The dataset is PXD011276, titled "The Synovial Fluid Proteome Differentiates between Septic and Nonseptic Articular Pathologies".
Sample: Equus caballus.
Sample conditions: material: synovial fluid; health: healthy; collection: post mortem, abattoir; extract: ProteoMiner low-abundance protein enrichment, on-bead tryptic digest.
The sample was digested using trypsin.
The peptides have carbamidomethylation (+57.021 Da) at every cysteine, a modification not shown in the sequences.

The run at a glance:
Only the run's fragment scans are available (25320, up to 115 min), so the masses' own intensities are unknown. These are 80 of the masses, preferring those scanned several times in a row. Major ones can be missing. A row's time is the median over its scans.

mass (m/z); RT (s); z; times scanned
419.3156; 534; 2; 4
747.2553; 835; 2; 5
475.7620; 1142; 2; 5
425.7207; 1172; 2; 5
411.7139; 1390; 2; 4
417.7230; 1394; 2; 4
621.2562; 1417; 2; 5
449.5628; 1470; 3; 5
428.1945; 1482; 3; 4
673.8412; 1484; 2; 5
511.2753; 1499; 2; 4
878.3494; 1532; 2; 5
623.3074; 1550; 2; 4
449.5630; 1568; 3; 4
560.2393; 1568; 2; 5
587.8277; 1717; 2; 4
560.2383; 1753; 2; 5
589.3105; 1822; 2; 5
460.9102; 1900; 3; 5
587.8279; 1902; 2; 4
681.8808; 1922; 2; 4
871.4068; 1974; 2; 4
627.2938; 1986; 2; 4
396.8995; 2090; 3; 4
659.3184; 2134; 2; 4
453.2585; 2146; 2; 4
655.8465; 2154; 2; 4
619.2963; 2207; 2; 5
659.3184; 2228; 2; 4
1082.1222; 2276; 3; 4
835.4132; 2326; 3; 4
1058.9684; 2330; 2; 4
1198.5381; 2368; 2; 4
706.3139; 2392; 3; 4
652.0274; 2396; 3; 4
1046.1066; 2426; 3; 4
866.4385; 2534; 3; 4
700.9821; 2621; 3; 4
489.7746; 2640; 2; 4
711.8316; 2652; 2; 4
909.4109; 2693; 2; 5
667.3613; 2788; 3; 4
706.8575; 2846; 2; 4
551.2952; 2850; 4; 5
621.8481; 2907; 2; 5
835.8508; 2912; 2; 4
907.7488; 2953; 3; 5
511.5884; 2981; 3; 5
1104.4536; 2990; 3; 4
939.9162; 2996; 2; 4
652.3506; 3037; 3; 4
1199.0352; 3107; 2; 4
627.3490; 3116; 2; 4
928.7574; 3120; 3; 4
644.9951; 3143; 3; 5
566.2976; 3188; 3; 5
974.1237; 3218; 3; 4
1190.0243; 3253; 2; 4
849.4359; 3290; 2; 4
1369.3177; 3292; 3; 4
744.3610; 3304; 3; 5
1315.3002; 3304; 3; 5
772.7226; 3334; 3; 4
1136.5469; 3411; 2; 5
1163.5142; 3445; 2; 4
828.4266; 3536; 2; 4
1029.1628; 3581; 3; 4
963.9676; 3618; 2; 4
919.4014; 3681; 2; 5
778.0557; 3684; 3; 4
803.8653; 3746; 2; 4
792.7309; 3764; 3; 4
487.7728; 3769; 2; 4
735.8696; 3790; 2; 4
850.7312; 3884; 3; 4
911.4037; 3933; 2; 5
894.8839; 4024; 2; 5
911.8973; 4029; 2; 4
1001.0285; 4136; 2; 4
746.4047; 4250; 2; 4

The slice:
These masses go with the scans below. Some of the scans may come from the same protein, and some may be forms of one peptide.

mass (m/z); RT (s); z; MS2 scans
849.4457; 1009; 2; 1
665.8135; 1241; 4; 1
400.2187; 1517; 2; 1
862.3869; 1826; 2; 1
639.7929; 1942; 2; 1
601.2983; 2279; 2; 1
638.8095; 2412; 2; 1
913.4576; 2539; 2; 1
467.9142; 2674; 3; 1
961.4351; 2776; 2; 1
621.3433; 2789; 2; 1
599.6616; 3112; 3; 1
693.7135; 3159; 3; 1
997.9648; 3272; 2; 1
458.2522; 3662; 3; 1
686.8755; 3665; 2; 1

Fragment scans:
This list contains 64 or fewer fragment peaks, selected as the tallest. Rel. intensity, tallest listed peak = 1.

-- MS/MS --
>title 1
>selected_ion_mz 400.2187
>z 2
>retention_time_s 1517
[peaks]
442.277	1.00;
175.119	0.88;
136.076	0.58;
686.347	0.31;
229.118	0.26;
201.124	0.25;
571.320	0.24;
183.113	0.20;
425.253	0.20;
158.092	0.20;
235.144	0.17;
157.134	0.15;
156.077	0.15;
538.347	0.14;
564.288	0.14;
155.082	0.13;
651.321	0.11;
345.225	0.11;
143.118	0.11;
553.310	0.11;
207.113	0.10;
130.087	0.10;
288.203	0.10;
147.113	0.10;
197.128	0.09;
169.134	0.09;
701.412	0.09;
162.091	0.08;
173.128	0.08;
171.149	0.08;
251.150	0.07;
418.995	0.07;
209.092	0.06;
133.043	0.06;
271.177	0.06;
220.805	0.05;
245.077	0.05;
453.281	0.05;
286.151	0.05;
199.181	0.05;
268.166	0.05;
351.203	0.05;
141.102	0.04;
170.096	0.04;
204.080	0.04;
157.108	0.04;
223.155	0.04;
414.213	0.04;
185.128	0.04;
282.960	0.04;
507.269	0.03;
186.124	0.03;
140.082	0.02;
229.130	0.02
Likeliest peptide: IDEPGLR (99%)
From: Xaa-Pro dipeptidase (PEPD, A0A9L0RR29)
Assigned peaks: int. PG 155.08, y1-H2O 157.11, y1-NH3 158.09, y1 175.12, a2 201.12, b2 229.12, int. DE 245.08, int. PGL 268.17, y2-NH3 271.18, y2 288.20, y3 345.23, y4-NH3 425.25, y4 442.28, y5-H2O 553.31, y5 571.32, y6 686.35

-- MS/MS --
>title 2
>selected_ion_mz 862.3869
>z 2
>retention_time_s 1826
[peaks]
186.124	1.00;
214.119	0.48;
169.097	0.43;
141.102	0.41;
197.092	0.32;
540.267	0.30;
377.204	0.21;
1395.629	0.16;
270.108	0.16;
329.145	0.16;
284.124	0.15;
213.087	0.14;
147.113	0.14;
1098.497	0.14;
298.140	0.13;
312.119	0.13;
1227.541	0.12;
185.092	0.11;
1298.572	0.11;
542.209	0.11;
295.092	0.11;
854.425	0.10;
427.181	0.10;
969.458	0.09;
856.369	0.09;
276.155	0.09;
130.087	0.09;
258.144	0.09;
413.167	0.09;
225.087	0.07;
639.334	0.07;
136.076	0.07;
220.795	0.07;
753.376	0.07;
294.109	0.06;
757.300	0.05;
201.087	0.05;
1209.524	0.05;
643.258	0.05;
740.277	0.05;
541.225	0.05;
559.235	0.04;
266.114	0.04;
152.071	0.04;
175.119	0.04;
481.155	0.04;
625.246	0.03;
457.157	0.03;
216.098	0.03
Likeliest peptide: NVDPAEEDTNVYTEK (99%)
From: Syndecan (SDC2, A0A9L0SMB2)
Assigned peaks: y1-NH3 130.09, Imm-Y 136.08, int. PA-CO 141.10, y1 147.11, int. PA 169.10, int. DP-CO 185.09, a2 186.12, b2-NH3 197.09, int. AE 201.09, int. DP 213.09, b2 214.12, int. TN 216.10, y2-H2O 258.14, y2 276.16, int. DPA 284.12, int. PAE 298.14, b3-NH3 312.12, b3 329.15, y3 377.20, int. DPAE 413.17, int. PAEE 427.18, y4 540.27, int. PAEED 542.21, y5 639.33, int. PAEEDT 643.26, y6 753.38, y7 854.43, y8 969.46, y9 1098.50, y10-H2O 1209.52, y10 1227.54, y11 1298.57, y12 1395.63

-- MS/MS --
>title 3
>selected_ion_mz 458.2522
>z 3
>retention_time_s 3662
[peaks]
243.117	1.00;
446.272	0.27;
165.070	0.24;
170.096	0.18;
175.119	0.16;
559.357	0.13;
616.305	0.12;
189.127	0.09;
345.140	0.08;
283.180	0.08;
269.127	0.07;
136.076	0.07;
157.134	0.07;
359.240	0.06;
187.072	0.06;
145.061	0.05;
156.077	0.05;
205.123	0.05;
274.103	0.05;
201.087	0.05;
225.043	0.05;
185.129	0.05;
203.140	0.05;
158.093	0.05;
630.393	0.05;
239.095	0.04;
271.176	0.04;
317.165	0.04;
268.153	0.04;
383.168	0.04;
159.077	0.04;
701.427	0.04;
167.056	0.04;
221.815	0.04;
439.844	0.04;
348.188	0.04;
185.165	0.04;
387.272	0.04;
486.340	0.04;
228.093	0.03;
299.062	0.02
Likeliest peptide: SGEAIVDAALSALR (99%)
From: Protein disulfide-isomerase A6 (PDIA6, A0A9L0RAL3)
Assigned peaks: b2 145.06, y1-NH3 158.09, y1 175.12, y2-NH3 271.18, b3 274.10, b4 345.14, y3 359.24, y4 446.27, y5 559.36, y6 630.39, y7 701.43

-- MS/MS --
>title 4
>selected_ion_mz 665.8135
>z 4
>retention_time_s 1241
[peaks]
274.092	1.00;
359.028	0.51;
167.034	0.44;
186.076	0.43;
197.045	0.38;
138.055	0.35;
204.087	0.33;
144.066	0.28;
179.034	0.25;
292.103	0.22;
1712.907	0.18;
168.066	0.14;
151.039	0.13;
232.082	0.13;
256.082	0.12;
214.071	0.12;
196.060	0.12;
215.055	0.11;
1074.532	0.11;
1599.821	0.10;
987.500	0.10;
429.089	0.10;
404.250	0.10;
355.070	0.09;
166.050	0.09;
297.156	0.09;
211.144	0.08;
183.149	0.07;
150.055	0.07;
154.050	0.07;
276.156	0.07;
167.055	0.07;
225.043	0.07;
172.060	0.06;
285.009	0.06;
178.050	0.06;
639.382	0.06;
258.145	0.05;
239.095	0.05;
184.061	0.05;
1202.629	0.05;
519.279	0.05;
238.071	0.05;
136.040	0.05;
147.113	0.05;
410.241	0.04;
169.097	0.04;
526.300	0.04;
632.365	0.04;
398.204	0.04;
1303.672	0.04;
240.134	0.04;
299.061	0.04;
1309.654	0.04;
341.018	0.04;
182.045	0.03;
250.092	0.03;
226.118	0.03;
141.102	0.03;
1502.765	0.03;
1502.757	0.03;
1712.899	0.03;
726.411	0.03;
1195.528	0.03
Likeliest peptide: IPAQTKSPEEIDKEK with O-linked sugar of composition HexNAc1Hex1NeuAc2 (+947.323 Da); the site is not settled (90%)
From: Syndecan (SDC2, A0A9L0SMB2)
Assigned peaks: oxonium HexNAc fragment 138.06, int. PA-CO 141.10, oxonium HexNAc fragment 144.07, y1 147.11, oxonium HexNAc-2H2O 168.07, int. PA 169.10, a2 183.15, oxonium HexNAc-H2O 186.08, oxonium HexNAc 204.09, b2 211.14, y2-H2O 258.15, oxonium NeuAc-H2O 274.09, y2 276.16, oxonium NeuAc 292.10, int. PAQ 297.16, int. PAQT 398.20, y3 404.25, b4 410.24, y4 519.28, int. PAQTK 526.30, y5 632.37, b6 639.38, b7 726.41, y8 987.50, y9 1074.53, y10 1202.63, y11 1303.67, b12 1309.65, y13 1502.77, y14 1599.82, Y0 1712.91

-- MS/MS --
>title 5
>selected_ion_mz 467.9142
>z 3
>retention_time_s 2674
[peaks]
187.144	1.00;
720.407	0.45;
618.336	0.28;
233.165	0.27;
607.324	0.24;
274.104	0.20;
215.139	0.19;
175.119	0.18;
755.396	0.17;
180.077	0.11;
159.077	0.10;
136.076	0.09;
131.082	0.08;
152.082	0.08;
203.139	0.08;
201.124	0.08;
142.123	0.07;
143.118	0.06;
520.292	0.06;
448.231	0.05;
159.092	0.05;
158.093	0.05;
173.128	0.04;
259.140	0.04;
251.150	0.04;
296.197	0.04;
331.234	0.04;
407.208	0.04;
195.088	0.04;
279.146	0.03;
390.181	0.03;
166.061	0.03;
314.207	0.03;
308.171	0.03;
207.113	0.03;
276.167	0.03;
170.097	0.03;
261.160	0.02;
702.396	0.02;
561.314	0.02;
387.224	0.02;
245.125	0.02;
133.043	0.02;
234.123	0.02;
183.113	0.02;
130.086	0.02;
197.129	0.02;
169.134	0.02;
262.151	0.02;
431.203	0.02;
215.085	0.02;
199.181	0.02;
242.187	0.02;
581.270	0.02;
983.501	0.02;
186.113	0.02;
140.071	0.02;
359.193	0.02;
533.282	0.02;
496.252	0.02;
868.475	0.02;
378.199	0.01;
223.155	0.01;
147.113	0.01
Likeliest peptide: FISADIHGIWSR (99%)
From: Ubiquitin-like modifier-activating enzyme 6 (UBA6, F6SA09)
Assigned peaks: y1-NH3 158.09, Imm-W 159.09, y1 175.12, a2 233.17, y2-NH3 245.13, b2 261.16, y2 262.15, int. SAD 274.10, int. IHG 308.17, y6++ 378.20, y3-NH3 431.20, y3 448.23, y4 561.31, y5 618.34, y6 755.40, y7 868.48, y8 983.50

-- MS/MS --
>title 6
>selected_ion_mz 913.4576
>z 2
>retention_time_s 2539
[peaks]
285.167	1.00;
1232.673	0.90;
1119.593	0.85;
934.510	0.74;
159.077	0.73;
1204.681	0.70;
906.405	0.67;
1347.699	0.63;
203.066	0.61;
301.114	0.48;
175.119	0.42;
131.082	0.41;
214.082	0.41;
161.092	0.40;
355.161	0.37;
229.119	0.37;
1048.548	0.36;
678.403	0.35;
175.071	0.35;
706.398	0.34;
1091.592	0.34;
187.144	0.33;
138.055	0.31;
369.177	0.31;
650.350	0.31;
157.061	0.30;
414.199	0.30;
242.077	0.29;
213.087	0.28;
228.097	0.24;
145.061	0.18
Likeliest peptide: GARPGPGLLDNAIDSGSSAA (90%)
From: Syndecan (SDC3, A0A3Q2H3K7)
Assigned peaks: y2 161.09, b3 285.17, int. DNA 301.11, int. LDNA 414.20, a8 678.40, b8 706.40, b10 934.51, b11 1048.55, a12 1091.59, b12 1119.59, a13 1204.68, b13 1232.67, b14 1347.70

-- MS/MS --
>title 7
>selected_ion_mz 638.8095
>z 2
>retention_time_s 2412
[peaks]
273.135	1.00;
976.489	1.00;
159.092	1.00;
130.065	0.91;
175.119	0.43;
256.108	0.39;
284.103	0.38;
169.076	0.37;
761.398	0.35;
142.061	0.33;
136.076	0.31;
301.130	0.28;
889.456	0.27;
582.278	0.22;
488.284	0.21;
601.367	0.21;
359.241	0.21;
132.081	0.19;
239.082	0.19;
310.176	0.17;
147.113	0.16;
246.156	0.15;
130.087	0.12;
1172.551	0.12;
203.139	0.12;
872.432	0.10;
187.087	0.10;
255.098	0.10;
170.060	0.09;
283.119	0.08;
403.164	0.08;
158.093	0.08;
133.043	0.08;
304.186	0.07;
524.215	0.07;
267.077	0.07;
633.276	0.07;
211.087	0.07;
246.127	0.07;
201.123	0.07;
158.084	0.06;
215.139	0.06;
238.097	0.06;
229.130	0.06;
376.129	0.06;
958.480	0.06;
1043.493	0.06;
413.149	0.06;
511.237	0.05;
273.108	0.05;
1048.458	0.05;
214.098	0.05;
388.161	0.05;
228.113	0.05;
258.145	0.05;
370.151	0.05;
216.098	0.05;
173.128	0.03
Likeliest peptide: NWSQCIELAR (99%)
From: Ubiquitin-like modifier-activating enzyme 6 (UBA6, F6SA09)
Assigned peaks: Imm-C(cam) 133.04, y1-NH3 158.09, Imm-W 159.09, y1 175.12, int. SQ 216.10, y2-NH3 229.13, y2 246.16, a2 273.14, b2-H2O 283.12, b2-NH3 284.10, b2 301.13, y3 359.24, b3-H2O 370.15, int. SQC 376.13, b3 388.16, int. CIE 403.16, y4 488.28, y5 601.37, y6 761.40, y7-NH3 872.43, y7 889.46, y8-H2O 958.48, y8 976.49

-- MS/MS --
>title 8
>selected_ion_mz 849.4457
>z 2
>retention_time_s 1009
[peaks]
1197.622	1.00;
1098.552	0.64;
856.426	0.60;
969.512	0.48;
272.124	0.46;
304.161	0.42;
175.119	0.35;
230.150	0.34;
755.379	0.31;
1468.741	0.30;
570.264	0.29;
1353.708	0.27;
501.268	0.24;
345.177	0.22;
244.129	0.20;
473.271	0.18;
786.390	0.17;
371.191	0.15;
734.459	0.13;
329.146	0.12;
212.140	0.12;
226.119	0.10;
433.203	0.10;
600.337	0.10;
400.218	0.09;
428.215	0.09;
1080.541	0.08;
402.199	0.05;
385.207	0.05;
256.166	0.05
Likeliest peptide: TKDGVVEITGKHEER (99%)
From: Heat shock protein beta-1 (HSPB1, A0A3Q2GTN6)
Assigned peaks: y1 175.12, b2-H2O 212.14, b2 230.15, int. KD 244.13, int. GVV 256.17, int. DGV 272.12, y2 304.16, b3 345.18, int. DGVV 371.19, int. GVVE 385.21, int. KDGV 400.22, b4 402.20, y3 433.20, a5 473.27, b5 501.27, y4 570.26, b6 600.34, y6 755.38, y7 856.43, y8 969.51, y9-H2O 1080.54, y9 1098.55, y10 1197.62, y12 1353.71, y13 1468.74

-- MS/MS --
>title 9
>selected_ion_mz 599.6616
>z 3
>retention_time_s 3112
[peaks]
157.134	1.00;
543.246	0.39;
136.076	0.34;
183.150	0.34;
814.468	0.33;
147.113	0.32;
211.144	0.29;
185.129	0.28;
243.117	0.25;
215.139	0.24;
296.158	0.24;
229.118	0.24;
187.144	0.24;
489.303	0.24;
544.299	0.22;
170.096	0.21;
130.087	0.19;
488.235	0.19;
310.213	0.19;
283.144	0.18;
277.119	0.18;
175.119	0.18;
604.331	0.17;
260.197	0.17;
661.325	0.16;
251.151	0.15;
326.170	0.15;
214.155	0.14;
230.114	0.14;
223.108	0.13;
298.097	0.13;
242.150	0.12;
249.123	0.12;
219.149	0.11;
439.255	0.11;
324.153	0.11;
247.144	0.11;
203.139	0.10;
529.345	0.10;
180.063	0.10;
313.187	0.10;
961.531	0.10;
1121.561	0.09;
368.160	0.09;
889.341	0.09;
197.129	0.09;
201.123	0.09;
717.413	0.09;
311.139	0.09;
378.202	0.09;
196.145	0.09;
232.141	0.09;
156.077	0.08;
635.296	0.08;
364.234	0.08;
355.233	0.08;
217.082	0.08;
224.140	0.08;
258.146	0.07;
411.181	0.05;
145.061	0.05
Likeliest peptide: ALQLLHCFPLDTQLK (99%)
From: Ubiquitin-like modifier-activating enzyme 6 (UBA6, F6SA09)
Assigned peaks: y1-NH3 130.09, y1 147.11, a2 157.13, b2 185.13, y2 260.20, b3-NH3 296.16, b3 313.19, int. PLD 326.17, int. LQL 355.23, int. LLH 364.23, int. LHC 411.18, y4 489.30, y5 604.33, y6 717.41, y7 814.47, y8 961.53, y9 1121.56

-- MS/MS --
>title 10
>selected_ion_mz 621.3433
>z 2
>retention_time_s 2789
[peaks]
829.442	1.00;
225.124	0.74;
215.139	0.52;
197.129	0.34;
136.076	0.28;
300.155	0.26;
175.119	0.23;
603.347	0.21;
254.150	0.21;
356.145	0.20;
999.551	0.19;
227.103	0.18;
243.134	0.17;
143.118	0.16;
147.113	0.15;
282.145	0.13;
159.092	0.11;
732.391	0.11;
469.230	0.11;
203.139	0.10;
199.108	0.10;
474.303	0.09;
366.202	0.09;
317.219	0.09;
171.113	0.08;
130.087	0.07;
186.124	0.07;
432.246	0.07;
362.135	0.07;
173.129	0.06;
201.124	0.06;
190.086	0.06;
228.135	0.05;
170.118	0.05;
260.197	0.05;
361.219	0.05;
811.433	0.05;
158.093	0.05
Likeliest peptide: ELGLPEEIVSR (99%)
From: GMP synthase (glutamine-hydrolyzing) (GMPS, A0A9L0S3X9)
Assigned peaks: int. LG-CO 143.12, y1-NH3 158.09, int. LG 171.11, y1 175.12, int. PE-CO 199.11, a2 215.14, b2-H2O 225.12, int. PE 227.10, b2 243.13, b3-H2O 282.15, b3 300.16, int. PEE 356.15, y3 361.22, int. LPEE 469.23, y4 474.30, y5 603.35, y6 732.39, y7-H2O 811.43, y7 829.44, y9 999.55

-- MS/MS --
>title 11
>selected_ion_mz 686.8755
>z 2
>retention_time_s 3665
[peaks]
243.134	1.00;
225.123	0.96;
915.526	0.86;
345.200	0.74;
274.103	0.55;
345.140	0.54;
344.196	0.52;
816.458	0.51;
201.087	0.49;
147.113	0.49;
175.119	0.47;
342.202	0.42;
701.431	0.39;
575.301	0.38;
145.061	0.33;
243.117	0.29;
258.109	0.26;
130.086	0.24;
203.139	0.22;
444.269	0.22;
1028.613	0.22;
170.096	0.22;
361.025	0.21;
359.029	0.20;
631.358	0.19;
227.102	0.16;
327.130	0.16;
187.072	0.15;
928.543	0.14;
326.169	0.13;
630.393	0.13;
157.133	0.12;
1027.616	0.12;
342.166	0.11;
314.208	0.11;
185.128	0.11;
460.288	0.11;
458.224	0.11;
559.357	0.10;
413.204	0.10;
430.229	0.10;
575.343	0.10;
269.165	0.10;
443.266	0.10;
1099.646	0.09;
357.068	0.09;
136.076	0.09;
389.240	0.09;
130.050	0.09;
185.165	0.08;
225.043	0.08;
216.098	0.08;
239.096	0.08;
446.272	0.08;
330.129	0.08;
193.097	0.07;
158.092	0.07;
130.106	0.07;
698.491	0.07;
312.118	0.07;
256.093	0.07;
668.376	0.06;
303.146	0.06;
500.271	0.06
The same neutral mass as scan 3, at another charge and at about the same time. The peaks in common include that scan's b2, b3, b4, y1, y4, y5, y6 and y7.
Likeliest peptide: SGEAIVDAALSALR (99%)
From: Protein disulfide-isomerase A6 (PDIA6, A0A9L0RAL3)
Assigned peaks: b2 145.06, y1-NH3 158.09, y1 175.12, b3-H2O 256.09, int. GEA 258.11, b3 274.10, b4-H2O 327.13, b4 345.14, a5 430.23, y4 446.27, b5 458.22, y5 559.36, y6 630.39, y7 701.43, y8 816.46, y9 915.53, y10 1028.61, y11 1099.65

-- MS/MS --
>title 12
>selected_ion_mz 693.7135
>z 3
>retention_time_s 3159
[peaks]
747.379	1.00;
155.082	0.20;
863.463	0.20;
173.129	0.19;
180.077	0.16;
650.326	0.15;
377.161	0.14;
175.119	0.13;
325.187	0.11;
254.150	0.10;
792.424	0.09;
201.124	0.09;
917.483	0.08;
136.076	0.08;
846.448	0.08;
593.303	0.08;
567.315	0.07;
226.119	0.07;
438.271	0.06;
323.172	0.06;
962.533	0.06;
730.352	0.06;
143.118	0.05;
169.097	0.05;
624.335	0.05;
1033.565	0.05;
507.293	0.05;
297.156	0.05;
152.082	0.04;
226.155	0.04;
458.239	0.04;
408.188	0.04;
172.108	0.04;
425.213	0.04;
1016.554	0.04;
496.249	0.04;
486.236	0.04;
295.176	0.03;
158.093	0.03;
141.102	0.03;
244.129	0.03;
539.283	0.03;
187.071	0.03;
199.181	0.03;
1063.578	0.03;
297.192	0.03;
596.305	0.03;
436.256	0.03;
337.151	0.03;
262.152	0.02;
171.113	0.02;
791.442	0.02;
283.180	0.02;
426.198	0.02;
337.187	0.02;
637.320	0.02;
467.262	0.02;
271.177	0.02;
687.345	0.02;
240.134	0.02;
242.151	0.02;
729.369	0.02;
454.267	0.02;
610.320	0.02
Likeliest peptide: SLPGVAIEGPAAVAVPGPAYSR (99%)
From: Heat shock protein beta-1 (HSPB1, A0A3Q2GTN6)
Assigned peaks: Imm-Y 136.08, int. PA-CO 141.10, int. VA-CO 143.12, int. PG 155.08, y1-NH3 158.09, int. PA 169.10, int. VA 171.11, a2 173.13, y1 175.12, int. EG 187.07, b2 201.12, int. GPA 226.12, int. PAA 240.13, int. AAV 242.15, int. PGV 254.15, y2 262.15, y5++ 297.16, int. PGPA 323.17, int. PGVA 325.19, b4-H2O 337.19, y3-NH3 408.19, y3 425.21, b5-H2O 436.26, int. PGVAI 438.27, b5 454.27, int. PGPAY 486.24, y4 496.25, b6-H2O 507.29, int. PGVAIE 567.32, y5 593.30, y6 650.33, y7-H2O 729.37, y7-NH3 730.35, y7 747.38, y8 846.45, y9 917.48, y10 1016.55, b12 1063.58

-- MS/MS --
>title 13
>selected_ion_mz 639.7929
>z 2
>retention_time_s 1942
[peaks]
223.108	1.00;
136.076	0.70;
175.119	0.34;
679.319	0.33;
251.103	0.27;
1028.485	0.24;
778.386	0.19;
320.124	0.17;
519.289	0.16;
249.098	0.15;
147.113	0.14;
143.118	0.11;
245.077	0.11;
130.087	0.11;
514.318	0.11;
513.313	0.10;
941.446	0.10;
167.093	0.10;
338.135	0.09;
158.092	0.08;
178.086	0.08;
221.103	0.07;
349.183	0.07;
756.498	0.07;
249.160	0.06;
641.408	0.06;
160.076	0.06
Likeliest peptide: SYSYVCGISSR (99%)
From: GMP synthase (glutamine-hydrolyzing) (GMPS, A0A9L0S3X9)
Assigned peaks: Imm-Y 136.08, y1-NH3 158.09, y1 175.12, a2 223.11, b2 251.10, b3-H2O 320.12, b3 338.14, y3 349.18, y5 519.29, y6 679.32, y7 778.39, y8 941.45, y9 1028.49

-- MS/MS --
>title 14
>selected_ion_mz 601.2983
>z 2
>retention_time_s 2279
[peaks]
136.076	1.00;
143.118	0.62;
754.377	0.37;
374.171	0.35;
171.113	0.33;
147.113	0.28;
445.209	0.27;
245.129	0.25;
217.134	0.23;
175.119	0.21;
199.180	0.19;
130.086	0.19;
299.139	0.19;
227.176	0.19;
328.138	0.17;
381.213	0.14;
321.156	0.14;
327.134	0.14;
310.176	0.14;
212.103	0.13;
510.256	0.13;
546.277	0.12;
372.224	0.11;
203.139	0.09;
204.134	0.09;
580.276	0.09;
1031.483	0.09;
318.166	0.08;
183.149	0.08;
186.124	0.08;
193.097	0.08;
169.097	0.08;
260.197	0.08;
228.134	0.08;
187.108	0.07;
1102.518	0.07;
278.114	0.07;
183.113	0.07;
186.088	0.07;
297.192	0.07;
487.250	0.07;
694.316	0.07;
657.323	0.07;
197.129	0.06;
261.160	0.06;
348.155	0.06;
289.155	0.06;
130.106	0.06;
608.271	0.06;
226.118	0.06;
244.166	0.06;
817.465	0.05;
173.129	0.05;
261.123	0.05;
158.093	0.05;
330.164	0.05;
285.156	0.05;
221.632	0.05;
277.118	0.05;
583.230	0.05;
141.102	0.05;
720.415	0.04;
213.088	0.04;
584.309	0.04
Likeliest peptide: VAGGYPFEAYK (99%)
From: Ubiquitin-like modifier-activating enzyme 6 (UBA6, F6SA09)
Assigned peaks: y1-NH3 130.09, Imm-Y 136.08, a2 143.12, y1 147.11, b2 171.11, int. AGG 186.09, int. PF-CO 217.13, b3 228.13, int. PF 245.13, int. YP 261.12, int. FE 277.12, int. GGY 278.11, b4 285.16, y2 310.18, int. FEA 348.16, int. PFE 374.17, y3 381.21, int. PFEA 445.21, y4 510.26, int. PFEAY 608.27, y5 657.32, y6 754.38, y9 1031.48, y10 1102.52

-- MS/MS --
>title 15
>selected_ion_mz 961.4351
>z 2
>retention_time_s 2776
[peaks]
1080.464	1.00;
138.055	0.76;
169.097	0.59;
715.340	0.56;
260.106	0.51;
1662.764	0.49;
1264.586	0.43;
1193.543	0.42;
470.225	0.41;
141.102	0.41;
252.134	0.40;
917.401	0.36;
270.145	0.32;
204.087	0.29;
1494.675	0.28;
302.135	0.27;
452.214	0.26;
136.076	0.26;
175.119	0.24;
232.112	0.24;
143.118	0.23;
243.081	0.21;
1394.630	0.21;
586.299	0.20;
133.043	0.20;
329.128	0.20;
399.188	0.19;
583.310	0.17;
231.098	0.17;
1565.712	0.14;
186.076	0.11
Likeliest peptide: VCPATEAIYSDEFYTR (99%)
From: Ubiquitin-like modifier-activating enzyme 6 (UBA6, F6SA09)
Assigned peaks: Imm-C(cam) 133.04, Imm-Y 136.08, int. PA-CO 141.10, int. PA 169.10, y1 175.12, int. TE 231.10, a2 232.11, int. PAT-H2O 252.13, b2 260.11, int. PAT 270.15, int. ATE 302.14, int. CPA 329.13, int. PATE 399.19, int. PATEA 470.23, int. PATEAI 583.31, y4 586.30, y5 715.34, y7 917.40, y8 1080.46, y9 1193.54, y10 1264.59, y12 1494.68, y13 1565.71, y14 1662.76

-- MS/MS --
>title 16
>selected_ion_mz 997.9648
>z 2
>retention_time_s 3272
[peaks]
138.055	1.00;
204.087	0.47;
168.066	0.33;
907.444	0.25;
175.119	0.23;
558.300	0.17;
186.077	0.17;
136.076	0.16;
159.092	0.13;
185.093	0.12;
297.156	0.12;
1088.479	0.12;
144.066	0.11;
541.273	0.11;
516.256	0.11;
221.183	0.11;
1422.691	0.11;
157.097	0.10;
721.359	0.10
Likeliest peptide: SPSWDPFRDWYPAQSR (90%)
From: Heat shock protein beta-1 (HSPB1, A0A3Q2GTN6)
Assigned peaks: Imm-Y 136.08, a2 157.10, Imm-W 159.09, y1 175.12, b2 185.09, int. PAQ 297.16, int. DPFR 516.26, y5-NH3 541.27, y5 558.30, y6 721.36, y7 907.44, b9 1088.48, y11 1422.69

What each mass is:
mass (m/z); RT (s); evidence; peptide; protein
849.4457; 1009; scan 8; TKDGVVEITGKHEER; HSPB1
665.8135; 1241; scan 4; IPAQTKSPEEIDKEK + O-linked sugar of composition HexNAc1Hex1NeuAc2 (+947.323 Da) (site open); SDC2
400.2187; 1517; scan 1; IDEPGLR; PEPD
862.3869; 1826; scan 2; NVDPAEEDTNVYTEK; SDC2
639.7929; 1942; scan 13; SYSYVCGISSR; GMPS
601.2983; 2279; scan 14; VAGGYPFEAYK; UBA6
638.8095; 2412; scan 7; NWSQCIELAR; UBA6
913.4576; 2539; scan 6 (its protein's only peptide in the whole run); GARPGPGLLDNAIDSGSSAA; SDC3 (rests on one peptide)
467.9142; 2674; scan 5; FISADIHGIWSR; UBA6
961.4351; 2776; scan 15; VCPATEAIYSDEFYTR; UBA6
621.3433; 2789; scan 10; ELGLPEEIVSR; GMPS
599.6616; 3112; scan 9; ALQLLHCFPLDTQLK; UBA6
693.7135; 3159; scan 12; SLPGVAIEGPAAVAVPGPAYSR; HSPB1
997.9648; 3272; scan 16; SPSWDPFRDWYPAQSR; HSPB1
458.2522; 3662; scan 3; SGEAIVDAALSALR; PDIA6
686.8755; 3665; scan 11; SGEAIVDAALSALR; PDIA6

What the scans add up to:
- Scans 2 and 4: 2 peptides of Syndecan (SDC2, A0A9L0SMB2). These scans cover residues 138-152 and 161-175 of its 242 residues.
- Scans 5, 7, 9, 14 and 15: 5 peptides of Ubiquitin-like modifier-activating enzyme 6 (UBA6, F6SA09). These scans cover residues 183-194, 545-560, 695-704, 715-729 and 912-922 of its 1058 residues.
- Scans 8, 12 and 16: 3 peptides of Heat shock protein beta-1 (HSPB1, A0A3Q2GTN6). These scans cover residues 13-28, 58-79 and 117-131 of its 189 residues.
- Scans 10 and 13: 2 peptides of GMP synthase (glutamine-hydrolyzing) (GMPS, A0A9L0S3X9). These scans cover residues 425-435 and 525-535 of its 699 residues.